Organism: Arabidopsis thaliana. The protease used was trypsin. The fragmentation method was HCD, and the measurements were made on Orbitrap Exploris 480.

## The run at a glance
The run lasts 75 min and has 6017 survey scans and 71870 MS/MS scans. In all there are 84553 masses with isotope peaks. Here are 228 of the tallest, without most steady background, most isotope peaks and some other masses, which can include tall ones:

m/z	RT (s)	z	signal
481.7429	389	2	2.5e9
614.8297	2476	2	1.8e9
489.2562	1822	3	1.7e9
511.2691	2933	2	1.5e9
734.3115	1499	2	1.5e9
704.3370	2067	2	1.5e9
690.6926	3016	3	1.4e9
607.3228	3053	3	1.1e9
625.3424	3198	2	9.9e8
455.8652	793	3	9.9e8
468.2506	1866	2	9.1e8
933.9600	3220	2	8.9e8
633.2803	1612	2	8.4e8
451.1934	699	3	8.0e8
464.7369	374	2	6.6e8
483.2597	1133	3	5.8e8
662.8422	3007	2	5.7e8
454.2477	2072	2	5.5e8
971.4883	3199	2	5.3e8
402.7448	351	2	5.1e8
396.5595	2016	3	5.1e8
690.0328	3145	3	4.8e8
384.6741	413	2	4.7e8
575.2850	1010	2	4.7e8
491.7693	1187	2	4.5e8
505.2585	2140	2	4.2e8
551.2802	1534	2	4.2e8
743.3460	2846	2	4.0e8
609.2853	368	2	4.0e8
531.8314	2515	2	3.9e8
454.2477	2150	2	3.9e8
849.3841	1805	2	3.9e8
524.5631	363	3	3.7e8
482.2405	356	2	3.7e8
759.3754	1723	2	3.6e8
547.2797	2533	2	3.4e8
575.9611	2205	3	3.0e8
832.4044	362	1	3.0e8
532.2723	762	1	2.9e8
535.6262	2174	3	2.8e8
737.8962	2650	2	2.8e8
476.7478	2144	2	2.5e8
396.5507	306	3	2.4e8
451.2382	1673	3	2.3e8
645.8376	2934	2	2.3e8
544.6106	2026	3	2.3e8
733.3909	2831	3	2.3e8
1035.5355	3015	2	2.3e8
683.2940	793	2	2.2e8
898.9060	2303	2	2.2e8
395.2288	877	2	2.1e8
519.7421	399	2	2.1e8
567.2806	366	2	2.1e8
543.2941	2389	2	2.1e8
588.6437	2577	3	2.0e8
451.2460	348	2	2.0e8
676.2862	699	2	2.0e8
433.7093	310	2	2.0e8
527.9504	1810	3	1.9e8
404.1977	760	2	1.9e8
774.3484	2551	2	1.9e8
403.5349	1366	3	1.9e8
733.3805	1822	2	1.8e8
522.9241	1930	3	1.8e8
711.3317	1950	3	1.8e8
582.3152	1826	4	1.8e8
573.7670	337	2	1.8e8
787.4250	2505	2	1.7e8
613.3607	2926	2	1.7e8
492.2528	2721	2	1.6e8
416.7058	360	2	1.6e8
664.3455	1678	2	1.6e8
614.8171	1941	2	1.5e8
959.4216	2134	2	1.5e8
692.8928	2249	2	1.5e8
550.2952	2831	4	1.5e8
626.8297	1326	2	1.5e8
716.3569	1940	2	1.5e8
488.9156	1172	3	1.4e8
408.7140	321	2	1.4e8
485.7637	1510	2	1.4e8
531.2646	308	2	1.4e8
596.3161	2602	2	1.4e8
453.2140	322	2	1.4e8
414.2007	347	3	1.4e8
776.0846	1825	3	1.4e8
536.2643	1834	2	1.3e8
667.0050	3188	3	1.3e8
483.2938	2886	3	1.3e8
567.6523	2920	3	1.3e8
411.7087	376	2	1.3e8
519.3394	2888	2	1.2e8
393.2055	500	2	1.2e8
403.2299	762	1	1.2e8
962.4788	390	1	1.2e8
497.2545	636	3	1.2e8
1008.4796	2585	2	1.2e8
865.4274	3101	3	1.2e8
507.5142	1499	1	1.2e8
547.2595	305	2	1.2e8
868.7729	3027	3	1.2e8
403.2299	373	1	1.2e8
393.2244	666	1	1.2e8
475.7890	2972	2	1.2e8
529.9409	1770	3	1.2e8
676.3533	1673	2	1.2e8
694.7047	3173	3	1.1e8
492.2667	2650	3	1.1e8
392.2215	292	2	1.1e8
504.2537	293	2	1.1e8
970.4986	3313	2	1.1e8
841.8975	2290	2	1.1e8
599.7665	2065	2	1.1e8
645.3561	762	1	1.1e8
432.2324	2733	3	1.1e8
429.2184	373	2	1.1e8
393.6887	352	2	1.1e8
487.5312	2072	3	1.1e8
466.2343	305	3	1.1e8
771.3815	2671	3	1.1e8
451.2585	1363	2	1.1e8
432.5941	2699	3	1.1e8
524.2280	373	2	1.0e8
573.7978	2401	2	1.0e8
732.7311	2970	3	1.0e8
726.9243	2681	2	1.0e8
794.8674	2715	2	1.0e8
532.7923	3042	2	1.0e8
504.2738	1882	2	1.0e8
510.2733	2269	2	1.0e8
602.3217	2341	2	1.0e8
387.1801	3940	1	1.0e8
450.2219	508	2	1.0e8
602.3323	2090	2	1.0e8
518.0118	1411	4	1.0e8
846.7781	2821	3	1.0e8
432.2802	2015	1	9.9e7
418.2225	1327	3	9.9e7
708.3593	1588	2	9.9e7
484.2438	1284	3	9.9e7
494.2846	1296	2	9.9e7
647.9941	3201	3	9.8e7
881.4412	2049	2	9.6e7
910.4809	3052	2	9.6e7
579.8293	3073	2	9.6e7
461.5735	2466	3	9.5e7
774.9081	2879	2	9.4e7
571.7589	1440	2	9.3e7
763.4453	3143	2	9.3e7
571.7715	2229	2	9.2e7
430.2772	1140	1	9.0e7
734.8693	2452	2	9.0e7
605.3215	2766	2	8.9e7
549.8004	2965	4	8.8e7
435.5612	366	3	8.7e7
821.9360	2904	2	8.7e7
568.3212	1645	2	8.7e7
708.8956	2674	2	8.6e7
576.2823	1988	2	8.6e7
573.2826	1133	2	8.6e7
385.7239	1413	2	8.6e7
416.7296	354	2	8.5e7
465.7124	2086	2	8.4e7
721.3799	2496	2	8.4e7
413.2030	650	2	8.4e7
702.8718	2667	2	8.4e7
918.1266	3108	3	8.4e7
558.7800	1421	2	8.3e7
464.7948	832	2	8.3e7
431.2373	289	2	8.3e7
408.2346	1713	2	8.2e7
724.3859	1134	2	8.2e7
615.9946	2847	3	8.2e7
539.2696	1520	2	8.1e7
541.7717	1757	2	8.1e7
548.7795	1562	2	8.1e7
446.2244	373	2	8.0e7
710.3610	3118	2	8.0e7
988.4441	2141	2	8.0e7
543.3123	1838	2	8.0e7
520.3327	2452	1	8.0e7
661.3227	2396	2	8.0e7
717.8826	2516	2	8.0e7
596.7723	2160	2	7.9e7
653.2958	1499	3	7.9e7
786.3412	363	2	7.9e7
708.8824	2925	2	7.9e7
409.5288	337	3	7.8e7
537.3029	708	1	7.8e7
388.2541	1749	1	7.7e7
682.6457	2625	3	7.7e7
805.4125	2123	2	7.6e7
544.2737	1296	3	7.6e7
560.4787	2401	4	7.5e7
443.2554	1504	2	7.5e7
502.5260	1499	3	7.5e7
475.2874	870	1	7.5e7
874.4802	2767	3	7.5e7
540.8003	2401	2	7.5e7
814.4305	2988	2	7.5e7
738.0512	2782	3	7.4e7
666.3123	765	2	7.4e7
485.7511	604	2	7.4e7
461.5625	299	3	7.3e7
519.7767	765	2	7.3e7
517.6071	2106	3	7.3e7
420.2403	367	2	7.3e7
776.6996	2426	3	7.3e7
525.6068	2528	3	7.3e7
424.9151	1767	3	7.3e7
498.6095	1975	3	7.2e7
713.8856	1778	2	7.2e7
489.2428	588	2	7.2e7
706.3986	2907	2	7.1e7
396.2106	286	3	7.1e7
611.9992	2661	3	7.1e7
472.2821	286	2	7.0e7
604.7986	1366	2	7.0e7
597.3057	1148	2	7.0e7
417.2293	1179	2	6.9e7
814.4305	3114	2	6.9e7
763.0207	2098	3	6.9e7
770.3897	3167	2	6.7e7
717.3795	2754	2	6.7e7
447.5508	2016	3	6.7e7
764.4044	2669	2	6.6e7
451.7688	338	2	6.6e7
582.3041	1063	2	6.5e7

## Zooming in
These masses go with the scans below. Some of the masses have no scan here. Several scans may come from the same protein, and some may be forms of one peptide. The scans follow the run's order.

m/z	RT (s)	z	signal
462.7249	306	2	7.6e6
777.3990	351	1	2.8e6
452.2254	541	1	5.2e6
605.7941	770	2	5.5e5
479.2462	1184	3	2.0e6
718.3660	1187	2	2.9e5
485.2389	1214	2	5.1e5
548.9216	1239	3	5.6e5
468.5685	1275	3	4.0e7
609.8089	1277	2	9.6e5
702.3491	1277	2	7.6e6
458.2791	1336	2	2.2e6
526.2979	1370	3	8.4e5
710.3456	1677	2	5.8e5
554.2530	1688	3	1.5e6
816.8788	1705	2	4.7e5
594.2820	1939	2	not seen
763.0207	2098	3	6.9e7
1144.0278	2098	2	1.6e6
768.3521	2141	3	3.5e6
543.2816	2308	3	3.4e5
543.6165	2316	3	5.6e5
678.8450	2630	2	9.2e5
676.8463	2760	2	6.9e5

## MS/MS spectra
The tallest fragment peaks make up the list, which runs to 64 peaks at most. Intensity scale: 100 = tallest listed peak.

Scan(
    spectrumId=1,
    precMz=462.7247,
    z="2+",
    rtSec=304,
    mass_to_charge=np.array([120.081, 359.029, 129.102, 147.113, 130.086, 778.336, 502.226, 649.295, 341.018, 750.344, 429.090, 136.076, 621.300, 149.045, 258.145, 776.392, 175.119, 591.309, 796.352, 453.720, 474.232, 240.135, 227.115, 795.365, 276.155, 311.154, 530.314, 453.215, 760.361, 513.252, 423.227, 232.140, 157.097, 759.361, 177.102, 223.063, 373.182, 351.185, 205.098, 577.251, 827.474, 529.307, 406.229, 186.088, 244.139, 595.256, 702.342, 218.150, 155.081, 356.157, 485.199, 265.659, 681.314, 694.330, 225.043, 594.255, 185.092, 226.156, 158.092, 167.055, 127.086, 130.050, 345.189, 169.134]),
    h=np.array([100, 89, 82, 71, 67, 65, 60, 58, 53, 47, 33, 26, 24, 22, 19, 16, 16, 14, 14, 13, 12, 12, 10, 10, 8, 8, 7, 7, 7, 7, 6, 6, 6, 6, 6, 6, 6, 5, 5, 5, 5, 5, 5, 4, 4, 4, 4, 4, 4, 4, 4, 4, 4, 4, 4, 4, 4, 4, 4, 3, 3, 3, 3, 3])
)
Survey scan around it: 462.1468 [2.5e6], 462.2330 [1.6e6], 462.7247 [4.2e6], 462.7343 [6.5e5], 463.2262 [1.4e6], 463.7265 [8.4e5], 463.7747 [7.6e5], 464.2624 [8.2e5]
Candidate peptides:
1. SREEFEK (0.99)
From: Protein AIG2 B (AIG2B, Q9MBH2) (or a close relative)
Peak identities: 120.081 [imm. F], 129.102 [y1-18], 147.113 [y1], 130.086 [y1-17], 778.336 [b6], 502.226 [b4], 649.295 [b5], 750.344 [a6], 621.300 [a5], 258.145 [y2-18], 453.720 [precursor-18^2], 474.232 [a4], 227.115 [b2-17], 276.155 [y2], 423.227 [y3], 373.182 [b3], 244.139 [b2], 356.157 [b3-17], 485.199 [b4-17], 681.314 [y5], 345.189 [a3]

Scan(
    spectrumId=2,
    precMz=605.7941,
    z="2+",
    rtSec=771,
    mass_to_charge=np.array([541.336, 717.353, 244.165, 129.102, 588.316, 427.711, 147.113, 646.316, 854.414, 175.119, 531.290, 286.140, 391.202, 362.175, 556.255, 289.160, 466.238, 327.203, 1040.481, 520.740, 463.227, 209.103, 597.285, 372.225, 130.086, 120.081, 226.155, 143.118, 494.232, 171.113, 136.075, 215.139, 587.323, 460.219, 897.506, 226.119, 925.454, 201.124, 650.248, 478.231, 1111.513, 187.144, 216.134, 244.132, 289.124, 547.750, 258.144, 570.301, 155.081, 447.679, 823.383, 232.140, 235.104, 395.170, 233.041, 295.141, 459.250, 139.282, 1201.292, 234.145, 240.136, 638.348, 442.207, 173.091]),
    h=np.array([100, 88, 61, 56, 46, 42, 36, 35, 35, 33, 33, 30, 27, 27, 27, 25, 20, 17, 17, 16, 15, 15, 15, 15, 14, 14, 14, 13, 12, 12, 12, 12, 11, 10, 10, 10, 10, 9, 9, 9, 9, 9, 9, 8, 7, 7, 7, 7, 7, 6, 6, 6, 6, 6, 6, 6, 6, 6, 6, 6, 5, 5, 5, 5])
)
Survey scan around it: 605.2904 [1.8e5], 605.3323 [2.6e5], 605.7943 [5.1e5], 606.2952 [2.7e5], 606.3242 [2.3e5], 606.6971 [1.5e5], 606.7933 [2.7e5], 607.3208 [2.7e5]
Candidate peptides:
1. VADAHADLENR (0.99)
From: Probable quinone oxidoreductase (At5g61510, A0A5S9YGR8)
Peak identities: 717.353 [y6], 427.711 [y7^2], 646.316 [y5], 854.414 [y7], 175.119 [y1], 531.290 [y4], 286.140 [b3], 556.255 [y10^2], 289.160 [y2], 466.238 [a5], 1040.481 [y9], 520.740 [y9^2], 463.227 [y8^2], 209.103 [int. AH], 597.285 [precursor-17^2], 143.118 [a2], 494.232 [b5], 171.113 [b2], 925.454 [y8], 1111.513 [y10], 547.750 [y10-17^2], 258.144 [a3], 395.170 [int. ADAH]

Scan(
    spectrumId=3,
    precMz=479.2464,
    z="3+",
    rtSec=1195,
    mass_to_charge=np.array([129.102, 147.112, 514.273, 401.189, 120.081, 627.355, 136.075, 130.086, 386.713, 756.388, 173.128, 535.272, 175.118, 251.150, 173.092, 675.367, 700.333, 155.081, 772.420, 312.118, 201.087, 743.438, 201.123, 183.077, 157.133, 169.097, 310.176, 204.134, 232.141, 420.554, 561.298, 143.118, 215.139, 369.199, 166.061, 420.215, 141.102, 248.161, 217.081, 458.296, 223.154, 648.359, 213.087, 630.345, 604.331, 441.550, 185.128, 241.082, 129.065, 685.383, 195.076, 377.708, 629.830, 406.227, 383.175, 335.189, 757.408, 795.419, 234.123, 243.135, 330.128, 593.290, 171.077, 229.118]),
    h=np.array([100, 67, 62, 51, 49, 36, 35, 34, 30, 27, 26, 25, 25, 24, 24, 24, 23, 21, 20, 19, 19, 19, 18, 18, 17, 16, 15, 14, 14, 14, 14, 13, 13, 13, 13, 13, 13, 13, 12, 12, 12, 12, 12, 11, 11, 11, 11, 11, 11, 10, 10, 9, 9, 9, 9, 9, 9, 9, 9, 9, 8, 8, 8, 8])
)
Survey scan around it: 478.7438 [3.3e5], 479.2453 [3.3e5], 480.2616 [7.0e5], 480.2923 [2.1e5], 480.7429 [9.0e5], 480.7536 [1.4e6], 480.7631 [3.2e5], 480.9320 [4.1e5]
Candidate peptides:
1. LHM[Oxidation]DKFIEASTK (0.99)
From: Protein AIG2 B (AIG2B, Q9MBH2)
Peak identities: 129.102 [y1-18], 147.112 [y1], 120.081 [imm. F], 130.086 [y1-17], 535.272 [y5], 251.150 [b2], 561.298 [y10-64^2], 248.161 [y2], 223.154 [a2], 648.359 [y6], 630.345 [y6-18], 441.550 [y11^3], 406.227 [y4], 335.189 [y3], 795.419 [y7], 593.290 [y10^2]

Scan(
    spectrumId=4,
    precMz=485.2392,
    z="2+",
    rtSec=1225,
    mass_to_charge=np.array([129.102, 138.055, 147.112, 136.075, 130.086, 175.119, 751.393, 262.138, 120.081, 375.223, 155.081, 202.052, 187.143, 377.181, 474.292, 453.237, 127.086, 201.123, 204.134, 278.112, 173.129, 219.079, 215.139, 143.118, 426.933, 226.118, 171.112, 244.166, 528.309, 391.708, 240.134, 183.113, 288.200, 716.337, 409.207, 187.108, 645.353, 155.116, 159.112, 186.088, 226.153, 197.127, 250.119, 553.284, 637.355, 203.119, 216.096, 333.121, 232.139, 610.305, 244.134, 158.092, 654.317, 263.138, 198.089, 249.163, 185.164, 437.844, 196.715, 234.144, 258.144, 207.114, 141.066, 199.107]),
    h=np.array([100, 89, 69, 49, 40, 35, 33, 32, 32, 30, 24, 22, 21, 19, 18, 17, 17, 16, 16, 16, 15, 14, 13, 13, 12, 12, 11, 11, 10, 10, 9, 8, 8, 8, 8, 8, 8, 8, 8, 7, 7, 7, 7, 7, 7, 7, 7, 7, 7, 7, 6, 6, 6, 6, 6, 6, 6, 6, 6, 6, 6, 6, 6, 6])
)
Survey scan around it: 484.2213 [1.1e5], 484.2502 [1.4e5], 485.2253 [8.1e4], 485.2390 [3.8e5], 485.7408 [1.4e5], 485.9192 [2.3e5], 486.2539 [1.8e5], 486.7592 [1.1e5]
Candidate peptides:
1. AM[Oxidation]NYVIDK (0.99)
From: Probable voltage-gated potassium channel subunit beta (KAB1, O23016)
Peak identities: 129.102 [y1-18], 147.112 [y1], 136.075 [imm. Y], 130.086 [y1-17], 751.393 [y6], 262.138 [y2], 375.223 [y3], 155.081 [b2-64], 377.181 [int. NYV], 474.292 [y4], 453.237 [precursor-64^2], 219.079 [b2], 637.355 [y5], 333.121 [b3]

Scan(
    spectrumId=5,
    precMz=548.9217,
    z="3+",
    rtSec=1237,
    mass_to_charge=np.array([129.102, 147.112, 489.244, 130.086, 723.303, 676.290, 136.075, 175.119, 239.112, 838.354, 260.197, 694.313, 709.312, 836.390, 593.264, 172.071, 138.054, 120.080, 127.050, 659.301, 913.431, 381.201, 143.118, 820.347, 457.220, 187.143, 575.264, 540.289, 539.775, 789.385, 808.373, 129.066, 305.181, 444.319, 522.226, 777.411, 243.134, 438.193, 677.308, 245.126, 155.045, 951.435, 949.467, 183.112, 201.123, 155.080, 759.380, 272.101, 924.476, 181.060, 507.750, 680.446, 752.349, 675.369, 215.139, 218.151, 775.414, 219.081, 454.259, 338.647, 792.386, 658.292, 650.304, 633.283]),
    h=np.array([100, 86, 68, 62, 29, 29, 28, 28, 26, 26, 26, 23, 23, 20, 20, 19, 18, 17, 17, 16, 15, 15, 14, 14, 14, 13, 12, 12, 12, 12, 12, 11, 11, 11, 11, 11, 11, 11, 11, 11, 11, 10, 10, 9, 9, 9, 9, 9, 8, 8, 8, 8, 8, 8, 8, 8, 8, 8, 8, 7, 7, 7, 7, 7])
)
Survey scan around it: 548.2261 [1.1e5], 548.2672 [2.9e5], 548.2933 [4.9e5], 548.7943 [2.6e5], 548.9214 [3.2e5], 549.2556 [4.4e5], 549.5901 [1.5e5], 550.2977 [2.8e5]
Candidate peptides:
1. HTPEGATLESDW[Oxidation]SAK (0.70)
From: Transketolase-1, chloroplastic (TKL-1, Q8RWV0), if the peptide is right
Peak identities: 129.102 [y1-18], 147.112 [y1], 489.244 [y4-18], 130.086 [y1-17], 239.112 [b2], 838.354 [y7], 694.313 [b7], 709.312 [y6], 593.264 [b6], 820.347 [y7-18], 789.385 [b8-18], 305.181 [y3], 522.226 [b5], 245.126 [y4-18^2], 951.435 [y8], 201.123 [y2-17], 218.151 [y2]

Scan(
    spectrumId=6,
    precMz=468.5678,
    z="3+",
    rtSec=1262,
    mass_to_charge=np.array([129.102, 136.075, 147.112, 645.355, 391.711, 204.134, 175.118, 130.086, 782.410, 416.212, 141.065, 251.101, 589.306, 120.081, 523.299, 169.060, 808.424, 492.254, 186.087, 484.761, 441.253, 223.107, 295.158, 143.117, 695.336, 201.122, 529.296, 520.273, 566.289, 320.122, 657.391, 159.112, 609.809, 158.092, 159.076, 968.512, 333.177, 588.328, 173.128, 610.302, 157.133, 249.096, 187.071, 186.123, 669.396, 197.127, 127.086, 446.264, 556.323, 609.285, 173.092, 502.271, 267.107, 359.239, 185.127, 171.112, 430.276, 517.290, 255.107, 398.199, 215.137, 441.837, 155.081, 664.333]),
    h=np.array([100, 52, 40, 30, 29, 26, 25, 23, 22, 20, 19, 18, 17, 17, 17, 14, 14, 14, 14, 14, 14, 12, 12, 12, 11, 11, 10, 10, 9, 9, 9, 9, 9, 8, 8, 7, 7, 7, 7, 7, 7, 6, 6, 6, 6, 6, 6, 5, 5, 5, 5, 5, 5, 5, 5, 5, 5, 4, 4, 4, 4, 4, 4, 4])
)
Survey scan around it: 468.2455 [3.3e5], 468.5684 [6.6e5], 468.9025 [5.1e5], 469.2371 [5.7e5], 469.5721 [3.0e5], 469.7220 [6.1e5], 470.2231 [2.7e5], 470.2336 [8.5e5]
Candidate peptides:
1. ANSYSVHGAALGEK (0.98)
From: Transketolase-1, chloroplastic (TKL-1, Q8RWV0) (or a close relative)
Peak identities: 129.102 [y1-18], 136.075 [imm. Y], 147.112 [y1], 645.355 [y7], 391.711 [y8^2], 130.086 [y1-17], 782.410 [y8], 169.060 [b2-17], 186.087 [b2], 484.761 [y10^2], 566.289 [y11^2], 609.809 [y12^2], 158.092 [a2], 968.512 [y10], 333.177 [y3], 588.328 [y6], 446.264 [y4], 517.290 [y5], 255.107 [b3-18]

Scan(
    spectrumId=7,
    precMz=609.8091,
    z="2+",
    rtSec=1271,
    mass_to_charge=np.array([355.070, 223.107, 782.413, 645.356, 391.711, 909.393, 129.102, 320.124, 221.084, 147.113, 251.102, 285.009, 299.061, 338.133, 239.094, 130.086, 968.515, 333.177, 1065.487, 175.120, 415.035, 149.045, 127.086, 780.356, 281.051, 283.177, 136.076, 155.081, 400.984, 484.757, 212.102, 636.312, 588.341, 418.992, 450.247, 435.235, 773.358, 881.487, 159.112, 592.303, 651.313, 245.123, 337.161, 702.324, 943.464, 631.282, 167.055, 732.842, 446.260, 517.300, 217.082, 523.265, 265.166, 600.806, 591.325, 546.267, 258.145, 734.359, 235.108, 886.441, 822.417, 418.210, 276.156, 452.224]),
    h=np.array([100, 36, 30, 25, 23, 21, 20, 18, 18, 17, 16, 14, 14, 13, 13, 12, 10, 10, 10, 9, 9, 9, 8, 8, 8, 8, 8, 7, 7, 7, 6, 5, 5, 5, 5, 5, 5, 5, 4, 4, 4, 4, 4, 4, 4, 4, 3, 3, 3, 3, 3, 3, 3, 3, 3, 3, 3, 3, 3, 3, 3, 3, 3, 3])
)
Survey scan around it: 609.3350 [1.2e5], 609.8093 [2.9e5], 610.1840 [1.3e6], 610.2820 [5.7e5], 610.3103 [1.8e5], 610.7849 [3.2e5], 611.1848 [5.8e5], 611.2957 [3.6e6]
Relative to scan 6, this peptide measures about 185.08 Da lighter. Recurring here: scan 6's y4, y5, y6, y7, y8, y8^2, y10 and y10^2.
Candidate peptides:
1. SYSVHGAALGEK (0.99)
From: Transketolase-1, chloroplastic (TKL-1, Q8RWV0) (or a close relative)
Peak identities: 223.107 [a2], 782.413 [y8], 645.356 [y7], 391.711 [y8^2], 129.102 [y1-18], 320.124 [b3-18], 147.113 [y1], 251.102 [b2], 338.133 [b3], 130.086 [y1-17], 968.515 [y10], 333.177 [y3], 136.076 [imm. Y], 484.757 [y10^2], 588.341 [y6], 773.358 [b8], 881.487 [y9], 337.161 [int. HGAA], 702.324 [b7], 943.464 [b10], 631.282 [b6], 446.260 [y4], 517.300 [y5], 600.806 [precursor-18^2], 258.145 [y2-18], 886.441 [b9], 276.156 [y2]

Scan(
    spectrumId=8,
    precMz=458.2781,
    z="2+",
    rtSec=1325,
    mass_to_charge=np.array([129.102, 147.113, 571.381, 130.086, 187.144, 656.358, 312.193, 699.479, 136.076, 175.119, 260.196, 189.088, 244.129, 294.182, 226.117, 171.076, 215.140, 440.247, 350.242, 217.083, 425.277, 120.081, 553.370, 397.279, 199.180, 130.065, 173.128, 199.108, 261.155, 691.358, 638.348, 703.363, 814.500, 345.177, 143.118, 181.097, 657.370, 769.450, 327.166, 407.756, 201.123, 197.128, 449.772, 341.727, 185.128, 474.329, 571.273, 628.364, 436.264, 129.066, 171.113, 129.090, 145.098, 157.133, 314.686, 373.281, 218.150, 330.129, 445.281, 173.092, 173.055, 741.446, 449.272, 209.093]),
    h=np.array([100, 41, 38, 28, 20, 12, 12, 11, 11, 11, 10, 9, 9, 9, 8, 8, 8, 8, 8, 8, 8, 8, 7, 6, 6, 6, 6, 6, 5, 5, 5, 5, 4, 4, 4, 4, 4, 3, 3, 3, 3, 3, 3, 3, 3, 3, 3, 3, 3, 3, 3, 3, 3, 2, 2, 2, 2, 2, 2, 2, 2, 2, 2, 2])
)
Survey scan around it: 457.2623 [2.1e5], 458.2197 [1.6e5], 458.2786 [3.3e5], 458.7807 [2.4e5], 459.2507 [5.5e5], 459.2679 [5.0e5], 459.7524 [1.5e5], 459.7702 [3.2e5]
Candidate peptides:
1. TDKPTLIK (0.99)
From: Transketolase-1, chloroplastic (TKL-1, Q8RWV0) (or a close relative)
Peak identities: 129.102 [y1-18], 147.113 [y1], 571.381 [y5], 130.086 [y1-17], 656.358 [b6], 312.193 [int. PTL], 699.479 [y6], 260.196 [y2], 189.088 [a2], 294.182 [int. PTL-18], 350.242 [y6^2], 217.083 [b2], 425.277 [int. PTLI], 553.370 [y5-18], 638.348 [b6-18], 814.500 [y7], 345.177 [b3], 769.450 [b7], 327.166 [b3-18], 407.756 [y7^2], 341.727 [y6-17^2], 474.329 [y4], 628.364 [a6], 373.281 [y3], 741.446 [a7], 449.272 [precursor-18^2]

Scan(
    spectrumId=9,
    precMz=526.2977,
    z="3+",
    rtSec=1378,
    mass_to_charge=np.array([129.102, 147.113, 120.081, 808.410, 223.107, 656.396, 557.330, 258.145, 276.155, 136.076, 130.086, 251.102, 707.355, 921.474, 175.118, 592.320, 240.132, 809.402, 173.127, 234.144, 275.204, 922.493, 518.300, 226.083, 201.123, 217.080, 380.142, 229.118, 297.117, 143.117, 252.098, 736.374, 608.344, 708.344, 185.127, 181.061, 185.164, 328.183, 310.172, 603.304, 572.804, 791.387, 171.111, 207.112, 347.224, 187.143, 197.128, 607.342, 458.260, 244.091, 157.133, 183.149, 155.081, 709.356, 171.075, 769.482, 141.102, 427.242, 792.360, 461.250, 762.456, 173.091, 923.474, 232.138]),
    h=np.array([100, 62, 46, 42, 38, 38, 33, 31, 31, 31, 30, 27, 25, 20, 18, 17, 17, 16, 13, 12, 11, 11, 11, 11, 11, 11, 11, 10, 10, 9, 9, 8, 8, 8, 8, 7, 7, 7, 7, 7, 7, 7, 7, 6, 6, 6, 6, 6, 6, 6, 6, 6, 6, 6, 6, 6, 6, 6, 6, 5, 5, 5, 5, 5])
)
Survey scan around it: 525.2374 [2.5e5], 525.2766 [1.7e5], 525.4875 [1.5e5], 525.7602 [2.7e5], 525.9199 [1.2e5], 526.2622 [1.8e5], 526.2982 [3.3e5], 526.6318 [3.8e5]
Candidate peptides:
1. KTVEVVLTDTSEKK (0.99)
From: Protein AIG2 B (AIG2B, Q9MBH2)
Peak identities: 129.102 [y1-18], 147.113 [y1], 808.410 [y7], 656.396 [b6], 557.330 [b5], 130.086 [y1-17], 707.355 [y6], 275.204 [y2], 791.387 [y7-17], 458.260 [b4], 769.482 [b7], 461.250 [y8^2]

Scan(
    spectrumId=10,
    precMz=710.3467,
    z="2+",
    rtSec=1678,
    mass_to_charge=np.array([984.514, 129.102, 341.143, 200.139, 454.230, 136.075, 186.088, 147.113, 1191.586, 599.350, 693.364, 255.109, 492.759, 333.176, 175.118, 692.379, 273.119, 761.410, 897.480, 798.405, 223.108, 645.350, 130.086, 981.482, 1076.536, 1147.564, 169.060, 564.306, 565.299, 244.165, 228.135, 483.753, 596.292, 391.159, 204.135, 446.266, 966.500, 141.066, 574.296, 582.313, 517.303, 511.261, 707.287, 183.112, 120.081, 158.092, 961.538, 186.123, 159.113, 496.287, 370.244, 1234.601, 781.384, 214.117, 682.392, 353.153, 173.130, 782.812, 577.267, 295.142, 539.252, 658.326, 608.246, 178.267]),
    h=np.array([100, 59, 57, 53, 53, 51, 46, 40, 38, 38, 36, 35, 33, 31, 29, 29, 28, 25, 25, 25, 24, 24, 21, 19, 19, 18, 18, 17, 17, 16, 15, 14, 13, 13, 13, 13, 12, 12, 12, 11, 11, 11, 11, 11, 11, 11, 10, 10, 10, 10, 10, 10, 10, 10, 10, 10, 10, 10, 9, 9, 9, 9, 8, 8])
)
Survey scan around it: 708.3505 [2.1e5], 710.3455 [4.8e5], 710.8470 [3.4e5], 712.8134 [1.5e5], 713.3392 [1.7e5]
Compared with scan 6, the neutral mass is about 16.00 Da heavier. Shared peaks include that scan's b2, y1, y3, y4, y5 and y7. Shifted by that mass, divided by the ion's charge: scan 6's y8 to 798.405, y10 to 984.514, y10^2 to 492.759, y11^2 to 574.296.
Candidate peptides:
1. ANSYSVH[Oxidation]GAALGEK (0.90)
From: Transketolase-1, chloroplastic (TKL-1, Q8RWV0) (or a close relative)
Peak identities: 984.514 [y10], 129.102 [y1-18], 136.075 [imm. Y], 186.088 [b2], 147.113 [y1], 255.109 [b3-18], 492.759 [y10^2], 333.176 [y3], 273.119 [b3], 897.480 [y9], 798.405 [y8], 645.350 [y7], 130.086 [y1-17], 1147.564 [y11], 169.060 [b2-17], 483.753 [y10-18^2], 446.266 [y4], 966.500 [y10-18], 574.296 [y11^2], 517.303 [y5], 158.092 [a2], 1234.601 [y12], 781.384 [y8-17]

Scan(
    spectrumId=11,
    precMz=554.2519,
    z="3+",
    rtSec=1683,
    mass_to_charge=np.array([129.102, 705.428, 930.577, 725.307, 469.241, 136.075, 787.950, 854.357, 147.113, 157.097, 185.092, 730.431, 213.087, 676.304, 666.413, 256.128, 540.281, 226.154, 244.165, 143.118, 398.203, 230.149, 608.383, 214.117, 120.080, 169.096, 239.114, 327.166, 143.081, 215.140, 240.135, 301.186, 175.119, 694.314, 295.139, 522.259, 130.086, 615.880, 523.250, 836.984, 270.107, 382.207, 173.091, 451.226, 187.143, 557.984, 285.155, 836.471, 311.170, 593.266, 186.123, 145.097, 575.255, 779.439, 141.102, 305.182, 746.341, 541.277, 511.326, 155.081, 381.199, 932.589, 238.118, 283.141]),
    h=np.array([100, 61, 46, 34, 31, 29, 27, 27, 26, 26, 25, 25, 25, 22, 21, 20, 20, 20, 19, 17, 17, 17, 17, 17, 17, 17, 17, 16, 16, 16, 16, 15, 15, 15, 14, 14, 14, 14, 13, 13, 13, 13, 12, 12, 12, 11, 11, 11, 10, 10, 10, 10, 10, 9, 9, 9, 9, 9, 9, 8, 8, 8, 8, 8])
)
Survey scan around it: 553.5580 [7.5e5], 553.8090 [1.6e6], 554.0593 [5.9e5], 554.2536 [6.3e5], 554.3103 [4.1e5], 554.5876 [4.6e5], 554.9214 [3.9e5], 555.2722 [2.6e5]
Candidate peptides:
1. HTPEGATLESDW[Dioxidation]SAK (0.90)
From: Transketolase-1, chloroplastic (TKL-1, Q8RWV0)
Peak identities: 129.102 [y1-18], 725.307 [y6], 854.357 [y7], 147.113 [y1], 676.304 [b7-18], 239.114 [b2], 694.314 [b7], 130.086 [y1-17], 523.250 [y4], 593.266 [b6], 575.255 [b6-18], 305.182 [y3]

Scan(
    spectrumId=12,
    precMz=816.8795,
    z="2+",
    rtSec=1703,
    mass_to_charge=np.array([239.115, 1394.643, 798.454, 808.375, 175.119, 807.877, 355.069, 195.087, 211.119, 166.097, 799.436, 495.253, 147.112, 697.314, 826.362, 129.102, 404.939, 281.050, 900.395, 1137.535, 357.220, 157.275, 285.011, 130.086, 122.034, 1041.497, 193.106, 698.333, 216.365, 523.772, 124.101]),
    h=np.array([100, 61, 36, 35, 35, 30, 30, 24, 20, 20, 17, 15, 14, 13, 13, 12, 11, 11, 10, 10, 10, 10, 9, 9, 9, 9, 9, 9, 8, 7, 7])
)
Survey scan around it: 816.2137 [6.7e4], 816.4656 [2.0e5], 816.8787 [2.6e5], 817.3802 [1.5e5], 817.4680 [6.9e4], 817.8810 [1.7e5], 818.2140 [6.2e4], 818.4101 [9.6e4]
Candidate peptides:
1. HTPEGATLESDW[Trp->Kynurenin]SAK (0.40)
From: Transketolase-1, chloroplastic (TKL-1, Q8RWV0), if the peptide is right
Peak identities: 239.115 [b2], 1394.643 [y13], 808.375 [precursor-17^2], 807.877 [precursor-18^2], 211.119 [a2], 495.253 [y4], 147.112 [y1], 697.314 [y6], 826.362 [y7], 129.102 [y1-18], 130.086 [y1-17]

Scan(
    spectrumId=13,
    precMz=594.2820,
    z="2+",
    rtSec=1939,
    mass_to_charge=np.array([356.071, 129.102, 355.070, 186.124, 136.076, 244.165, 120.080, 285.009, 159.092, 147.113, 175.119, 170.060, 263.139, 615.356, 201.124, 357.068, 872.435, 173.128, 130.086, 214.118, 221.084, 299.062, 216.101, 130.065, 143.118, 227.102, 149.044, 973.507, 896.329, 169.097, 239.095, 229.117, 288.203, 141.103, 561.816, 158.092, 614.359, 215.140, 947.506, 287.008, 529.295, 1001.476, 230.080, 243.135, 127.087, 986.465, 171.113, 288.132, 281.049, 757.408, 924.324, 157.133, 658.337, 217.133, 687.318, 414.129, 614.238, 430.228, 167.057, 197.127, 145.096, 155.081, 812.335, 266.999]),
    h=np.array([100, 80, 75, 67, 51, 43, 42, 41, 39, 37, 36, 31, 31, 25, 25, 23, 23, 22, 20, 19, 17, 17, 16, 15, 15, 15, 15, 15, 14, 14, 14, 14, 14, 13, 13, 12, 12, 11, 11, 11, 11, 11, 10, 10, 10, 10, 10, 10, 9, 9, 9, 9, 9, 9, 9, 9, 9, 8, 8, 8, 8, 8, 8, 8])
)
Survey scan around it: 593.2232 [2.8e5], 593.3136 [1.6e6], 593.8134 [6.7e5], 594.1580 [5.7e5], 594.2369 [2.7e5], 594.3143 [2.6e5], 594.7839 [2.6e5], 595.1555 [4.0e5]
Candidate peptides:
1. WEDVEVGEPK (0.99)
From: Probable quinone oxidoreductase (At5g61510, A0A5S9YGR8)
Peak identities: 129.102 [y1-18], 244.165 [y2], 159.092 [imm. W], 147.113 [y1], 872.435 [y8], 130.086 [y1-17], 529.295 [y5], 1001.476 [y9], 288.132 [a2], 757.408 [y7], 658.337 [y6], 430.228 [y4]

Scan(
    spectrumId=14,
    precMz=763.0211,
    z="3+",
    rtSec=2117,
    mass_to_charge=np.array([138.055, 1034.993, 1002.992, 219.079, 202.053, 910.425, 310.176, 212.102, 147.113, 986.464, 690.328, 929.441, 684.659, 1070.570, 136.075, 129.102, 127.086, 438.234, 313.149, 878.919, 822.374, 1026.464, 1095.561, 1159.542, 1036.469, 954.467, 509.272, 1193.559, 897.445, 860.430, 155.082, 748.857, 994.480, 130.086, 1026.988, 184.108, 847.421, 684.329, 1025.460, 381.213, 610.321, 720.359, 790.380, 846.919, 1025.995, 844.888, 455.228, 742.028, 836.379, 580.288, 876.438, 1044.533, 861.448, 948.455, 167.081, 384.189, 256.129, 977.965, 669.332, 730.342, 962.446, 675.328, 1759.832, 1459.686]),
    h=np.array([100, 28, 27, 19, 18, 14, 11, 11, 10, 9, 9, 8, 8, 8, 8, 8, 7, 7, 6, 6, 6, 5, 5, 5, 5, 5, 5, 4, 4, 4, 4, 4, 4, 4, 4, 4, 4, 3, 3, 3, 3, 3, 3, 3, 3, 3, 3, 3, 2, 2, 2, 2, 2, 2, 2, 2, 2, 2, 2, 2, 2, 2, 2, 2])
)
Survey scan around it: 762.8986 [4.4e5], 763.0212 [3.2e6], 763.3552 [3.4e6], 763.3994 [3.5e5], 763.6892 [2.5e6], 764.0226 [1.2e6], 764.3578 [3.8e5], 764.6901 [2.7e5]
Candidate peptides:
1. AM[Oxidation]PNTLM[Oxidation]FRPADGNETAGAYK (0.99)
From: Transketolase-1, chloroplastic (TKL-1, Q8RWV0)
Peak identities: 1034.993 [y19^2], 1002.992 [y19-64^2], 219.079 [b2], 910.425 [y9], 310.176 [y2], 147.113 [y1], 986.464 [y18^2], 690.328 [y19^3], 929.441 [y17^2], 136.075 [imm. Y], 129.102 [y1-18], 438.234 [y4], 313.149 [int. PNT], 878.919 [y16^2], 822.374 [y15^2], 954.467 [y18-64^2], 509.272 [y5], 897.445 [y17-64^2], 155.082 [b2-64], 748.857 [y14^2], 130.086 [y1-17], 847.421 [y16-64^2 13C], 1025.460 [y10], 381.213 [y3], 610.321 [y6], 790.380 [y15-64^2], 846.919 [y16-64^2], 1025.995 [y19-18^2], 836.379 [y8-17], 675.328 [y13^2]
Apparently also in the isolation window: APSAQPLPVSVSDEK (2+, m/z 762.90): 256.129 [b3], 455.228 [b5], 860.430 [y8], 1070.570 [y10]

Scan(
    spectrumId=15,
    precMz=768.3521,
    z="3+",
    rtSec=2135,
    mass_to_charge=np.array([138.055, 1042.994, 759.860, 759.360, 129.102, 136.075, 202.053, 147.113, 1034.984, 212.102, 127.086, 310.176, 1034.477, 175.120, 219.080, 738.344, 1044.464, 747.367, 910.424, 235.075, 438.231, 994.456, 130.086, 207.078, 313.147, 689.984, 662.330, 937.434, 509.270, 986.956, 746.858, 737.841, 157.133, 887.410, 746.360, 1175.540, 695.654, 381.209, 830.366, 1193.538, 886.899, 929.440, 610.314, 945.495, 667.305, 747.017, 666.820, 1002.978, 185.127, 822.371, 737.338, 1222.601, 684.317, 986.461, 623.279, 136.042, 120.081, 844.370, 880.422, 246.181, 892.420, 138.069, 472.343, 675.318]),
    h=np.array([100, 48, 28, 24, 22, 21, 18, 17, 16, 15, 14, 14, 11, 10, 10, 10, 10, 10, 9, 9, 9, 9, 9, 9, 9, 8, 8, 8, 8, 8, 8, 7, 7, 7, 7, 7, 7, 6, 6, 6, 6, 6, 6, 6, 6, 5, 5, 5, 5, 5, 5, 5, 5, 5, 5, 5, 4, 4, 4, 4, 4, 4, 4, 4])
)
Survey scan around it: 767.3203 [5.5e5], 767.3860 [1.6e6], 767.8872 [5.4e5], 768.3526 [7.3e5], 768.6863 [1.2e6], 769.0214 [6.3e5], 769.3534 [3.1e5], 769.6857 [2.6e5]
Against scan 14, this peptide measures about 15.99 Da heavier. The peaks in common include that scan's y1, y2, y3, y4, y5, y6, y9 and y13^2. Moved by the same mass, divided by the ion's charge: scan 14's y15^2 to 830.366, y16^2 to 886.899, y17^2 to 937.434, y18^2 to 994.456, y19^2 to 1042.994.
Candidate peptides:
1. AM[Oxidation]PNTLM[Dioxidation]FRPADGNETAGAYK (0.85)
From: Transketolase-1, chloroplastic (TKL-1, Q8RWV0)
Peak identities: 1042.994 [y19^2], 129.102 [y1-18], 136.075 [imm. Y], 147.113 [y1], 1034.984 [y19-17^2 13C], 310.176 [y2], 1034.477 [y19-17^2], 219.080 [b2], 910.424 [y9], 438.231 [y4], 994.456 [y18^2], 130.086 [y1-17], 313.147 [int. PNT], 937.434 [y17^2], 509.270 [y5], 1175.540 [y12-18], 695.654 [y19^3], 381.209 [y3], 830.366 [y15^2], 1193.538 [y12], 886.899 [y16^2], 610.314 [y6], 747.017 [precursor-64^3], 666.820 [y13-17^2], 120.081 [imm. F], 892.420 [y9-18], 675.318 [y13^2]

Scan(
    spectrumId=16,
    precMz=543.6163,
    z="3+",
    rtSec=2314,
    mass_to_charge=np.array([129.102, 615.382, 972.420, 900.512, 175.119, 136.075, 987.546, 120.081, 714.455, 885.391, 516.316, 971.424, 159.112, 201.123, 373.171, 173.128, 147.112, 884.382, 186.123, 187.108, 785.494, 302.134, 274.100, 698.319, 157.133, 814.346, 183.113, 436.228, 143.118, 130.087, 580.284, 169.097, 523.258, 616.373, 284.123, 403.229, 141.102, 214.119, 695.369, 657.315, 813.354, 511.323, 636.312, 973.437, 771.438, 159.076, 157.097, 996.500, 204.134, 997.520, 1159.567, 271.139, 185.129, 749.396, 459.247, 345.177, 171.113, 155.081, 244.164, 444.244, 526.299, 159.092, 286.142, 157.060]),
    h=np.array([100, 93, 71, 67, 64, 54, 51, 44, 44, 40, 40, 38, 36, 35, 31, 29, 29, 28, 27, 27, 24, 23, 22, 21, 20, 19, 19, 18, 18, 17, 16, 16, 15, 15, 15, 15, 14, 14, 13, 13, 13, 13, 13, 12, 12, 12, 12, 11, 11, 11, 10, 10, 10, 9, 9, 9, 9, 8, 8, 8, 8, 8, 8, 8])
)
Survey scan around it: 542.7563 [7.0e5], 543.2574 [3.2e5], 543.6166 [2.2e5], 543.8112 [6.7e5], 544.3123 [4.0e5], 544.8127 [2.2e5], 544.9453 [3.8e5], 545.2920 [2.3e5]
Candidate peptides:
1. GVNVVYDSVGKDTFK via the M+1 peak (0.80)
From: Probable quinone oxidoreductase (At5g61510, A0A5S9YGR8), if the peptide is right
Peak identities: 129.102 [a2], 136.075 [imm. Y], 120.081 [imm. F], 147.112 [y1], 302.134 [int. DSV], 130.087 [y1-17], 580.284 [y10^2], 284.123 [int. DSV-18], 695.369 [y6], 157.097 [b2], 996.500 [y9], 1159.567 [y10], 271.139 [b3], 345.177 [int. KDT]

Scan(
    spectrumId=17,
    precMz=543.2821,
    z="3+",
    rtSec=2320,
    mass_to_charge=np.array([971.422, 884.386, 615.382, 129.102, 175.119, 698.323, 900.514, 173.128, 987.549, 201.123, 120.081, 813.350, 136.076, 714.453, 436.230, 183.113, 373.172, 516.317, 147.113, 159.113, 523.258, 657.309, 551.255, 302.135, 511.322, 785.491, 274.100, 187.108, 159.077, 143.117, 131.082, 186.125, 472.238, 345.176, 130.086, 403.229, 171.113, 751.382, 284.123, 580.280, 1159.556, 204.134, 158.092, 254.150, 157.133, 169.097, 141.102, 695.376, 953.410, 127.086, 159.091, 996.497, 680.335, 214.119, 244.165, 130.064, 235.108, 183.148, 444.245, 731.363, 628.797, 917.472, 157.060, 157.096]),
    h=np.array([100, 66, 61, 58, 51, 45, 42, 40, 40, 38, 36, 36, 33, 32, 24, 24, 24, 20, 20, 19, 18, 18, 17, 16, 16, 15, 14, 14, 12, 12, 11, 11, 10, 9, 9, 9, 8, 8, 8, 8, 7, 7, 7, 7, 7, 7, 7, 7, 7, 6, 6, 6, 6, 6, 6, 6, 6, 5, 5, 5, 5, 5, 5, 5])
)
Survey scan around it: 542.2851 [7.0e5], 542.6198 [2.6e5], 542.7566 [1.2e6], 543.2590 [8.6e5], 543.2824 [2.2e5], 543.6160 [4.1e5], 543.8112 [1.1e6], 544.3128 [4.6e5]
Candidate peptides:
1. GVNVVYDSVGKDTFK (0.90)
From: Probable quinone oxidoreductase (At5g61510, A0A5S9YGR8)
Peak identities: 129.102 [a2], 120.081 [imm. F], 136.076 [imm. Y], 147.113 [y1], 130.086 [y1-17], 580.280 [y10^2], 1159.556 [y10], 695.376 [y6], 996.497 [y9], 157.096 [b2]
Apparently also in the isolation window: VSDAVVLIDR (2+, m/z 543.81): 175.119 [y1], 187.108 [b2], 302.135 [b3], 373.172 [b4], 403.229 [y3], 472.238 [b5], 615.382 [y5], 714.453 [y6], 785.491 [y7], 900.514 [y8], 987.549 [y9]

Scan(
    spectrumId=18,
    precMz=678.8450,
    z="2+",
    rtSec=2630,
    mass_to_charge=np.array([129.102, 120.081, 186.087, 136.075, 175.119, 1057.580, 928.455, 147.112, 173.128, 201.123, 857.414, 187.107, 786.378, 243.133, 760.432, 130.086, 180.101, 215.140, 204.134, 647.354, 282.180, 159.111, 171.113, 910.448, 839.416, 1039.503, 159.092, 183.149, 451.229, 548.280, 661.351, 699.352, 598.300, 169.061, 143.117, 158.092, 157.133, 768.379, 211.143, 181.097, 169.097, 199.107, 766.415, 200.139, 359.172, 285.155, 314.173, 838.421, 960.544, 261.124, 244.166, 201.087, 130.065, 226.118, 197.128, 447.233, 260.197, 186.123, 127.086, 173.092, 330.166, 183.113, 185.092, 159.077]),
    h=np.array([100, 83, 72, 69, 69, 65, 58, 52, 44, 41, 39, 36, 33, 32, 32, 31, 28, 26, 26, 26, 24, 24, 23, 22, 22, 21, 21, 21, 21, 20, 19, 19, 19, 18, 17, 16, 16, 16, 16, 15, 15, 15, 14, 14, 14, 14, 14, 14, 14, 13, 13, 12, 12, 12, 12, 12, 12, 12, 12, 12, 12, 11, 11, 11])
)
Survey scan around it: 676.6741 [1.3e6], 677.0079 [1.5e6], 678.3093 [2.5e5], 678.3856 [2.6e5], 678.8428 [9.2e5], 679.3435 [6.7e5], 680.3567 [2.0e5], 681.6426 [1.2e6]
Candidate peptides:
1. VSIEAASTFGW[Trp->Kynurenin]GK (0.85)
From: Transketolase-1, chloroplastic (TKL-1, Q8RWV0)
Peak identities: 129.102 [y1-18], 120.081 [imm. F], 928.455 [y9], 147.112 [y1], 857.414 [y8], 187.107 [b2], 786.378 [y7], 130.086 [y1-17], 204.134 [y2], 282.180 [b3-18], 159.111 [a2], 910.448 [y9-18], 159.092 [imm. W], 451.229 [y4], 699.352 [y6], 598.300 [y5], 169.097 [b2-18], 314.173 [int. IEA], 186.123 [y2-18], 330.166 [int. SIE]

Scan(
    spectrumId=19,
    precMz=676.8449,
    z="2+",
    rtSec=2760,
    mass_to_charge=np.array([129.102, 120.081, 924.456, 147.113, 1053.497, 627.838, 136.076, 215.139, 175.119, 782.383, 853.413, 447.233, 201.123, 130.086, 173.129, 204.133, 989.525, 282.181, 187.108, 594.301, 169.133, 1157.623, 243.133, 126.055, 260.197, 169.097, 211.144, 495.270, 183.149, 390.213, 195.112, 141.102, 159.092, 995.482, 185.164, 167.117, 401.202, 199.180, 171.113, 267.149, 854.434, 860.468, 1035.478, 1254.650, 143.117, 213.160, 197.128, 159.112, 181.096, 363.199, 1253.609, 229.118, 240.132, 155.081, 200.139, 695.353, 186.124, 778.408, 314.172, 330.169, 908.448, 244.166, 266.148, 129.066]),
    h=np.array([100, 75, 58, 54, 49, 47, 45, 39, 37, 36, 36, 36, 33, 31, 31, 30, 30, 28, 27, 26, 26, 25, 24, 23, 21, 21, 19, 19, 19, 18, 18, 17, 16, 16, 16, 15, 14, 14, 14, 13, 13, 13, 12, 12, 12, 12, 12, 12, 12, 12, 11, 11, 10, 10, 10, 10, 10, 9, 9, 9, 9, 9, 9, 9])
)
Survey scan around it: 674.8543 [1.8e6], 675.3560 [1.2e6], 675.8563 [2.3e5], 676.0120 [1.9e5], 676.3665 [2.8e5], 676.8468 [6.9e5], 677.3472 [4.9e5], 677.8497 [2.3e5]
Compared with scan 18, the neutral mass is about 4.00 Da lighter. The peaks in common include that scan's b2, y1 and y2. Moved by the same mass: that scan's y4 to 447.233, y5 to 594.301, y6 to 695.353, y7 to 782.383, y8 to 853.413.
Candidate peptides:
1. VSIEAASTFGWGK (0.99)
From: Transketolase-1, chloroplastic (TKL-1, Q8RWV0)
Peak identities: 129.102 [y1-18], 120.081 [imm. F], 924.456 [y9], 147.113 [y1], 1053.497 [y10], 782.383 [y7], 853.413 [y8], 447.233 [y4], 130.086 [y1-17], 204.133 [y2], 282.181 [b3-18], 187.108 [b2], 594.301 [y5], 169.097 [b2-18], 390.213 [y3], 159.092 [imm. W], 401.202 [int. SIEA], 1035.478 [y10-18], 159.112 [a2], 1253.609 [y12], 695.353 [y6], 186.124 [y2-18], 314.172 [int. IEA]

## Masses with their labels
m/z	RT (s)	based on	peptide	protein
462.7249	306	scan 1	SREEFEK	AIG2B (or a close relative)
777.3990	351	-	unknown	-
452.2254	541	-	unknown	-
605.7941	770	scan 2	VADAHADLENR	Probable quinone oxidoreductase (A0A5S9YGR8)
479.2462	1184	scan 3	LHM[Oxidation]DKFIEASTK	AIG2B
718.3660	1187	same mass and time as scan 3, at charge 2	LHM[Oxidation]DKFIEASTK	AIG2B
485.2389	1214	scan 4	AM[Oxidation]NYVIDK	KAB1
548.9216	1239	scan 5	HTPEGATLESDW[Oxidation]SAK (uncertain)	TKL-1, if the peptide is right
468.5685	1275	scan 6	ANSYSVHGAALGEK	TKL-1 (or a close relative)
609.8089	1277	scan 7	SYSVHGAALGEK	TKL-1 (or a close relative)
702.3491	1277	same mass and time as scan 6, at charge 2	ANSYSVHGAALGEK	TKL-1 (or a close relative)
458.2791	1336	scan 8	TDKPTLIK	TKL-1 (or a close relative)
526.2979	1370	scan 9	KTVEVVLTDTSEKK	AIG2B
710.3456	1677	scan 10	ANSYSVH[Oxidation]GAALGEK	TKL-1 (or a close relative)
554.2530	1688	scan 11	HTPEGATLESDW[Dioxidation]SAK	TKL-1
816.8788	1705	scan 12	HTPEGATLESDW[Trp->Kynurenin]SAK (only a guess)	TKL-1, if the peptide is right
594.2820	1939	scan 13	WEDVEVGEPK	Probable quinone oxidoreductase (A0A5S9YGR8)
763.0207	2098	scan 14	AM[Oxidation]PNTLM[Oxidation]FRPADGNETAGAYK	TKL-1
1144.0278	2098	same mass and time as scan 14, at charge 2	AM[Oxidation]PNTLM[Oxidation]FRPADGNETAGAYK	TKL-1
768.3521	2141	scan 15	AM[Oxidation]PNTLM[Dioxidation]FRPADGNETAGAYK	TKL-1
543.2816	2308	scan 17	GVNVVYDSVGKDTFK	Probable quinone oxidoreductase (A0A5S9YGR8)
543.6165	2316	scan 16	GVNVVYDSVGKDTFK via the M+1 peak (uncertain)	Probable quinone oxidoreductase (A0A5S9YGR8), if the peptide is right
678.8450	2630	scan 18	VSIEAASTFGW[Trp->Kynurenin]GK	TKL-1
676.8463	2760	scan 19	VSIEAASTFGWGK	TKL-1

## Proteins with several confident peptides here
- Scans 1, 3 and 9: 3 peptides of Protein AIG2 B (AIG2B, Q9MBH2). These scans cover residues 90-103, 130-141 and 153-159 of its 169 residues. 1 of the peptides could also come from a close relative.
- Scans 2, 13 and 17: 3 peptides of Probable quinone oxidoreductase (At5g61510, A0A5S9YGR8). These scans cover residues 100-109, 291-305 and 386-396 of its 406 residues. Scan 16 may belong here too.
- Scans 6, 7, 8, 10, 11, 14, 15, 18 and 19: 6 peptides of Transketolase-1, chloroplastic (TKL-1, Q8RWV0). These scans cover residues 314-321, 334-347, 376-390, 562-582 and 687-699 of its 741 residues. 3 of the peptides could also come from a close relative. Scans 5 and 12 may belong here too.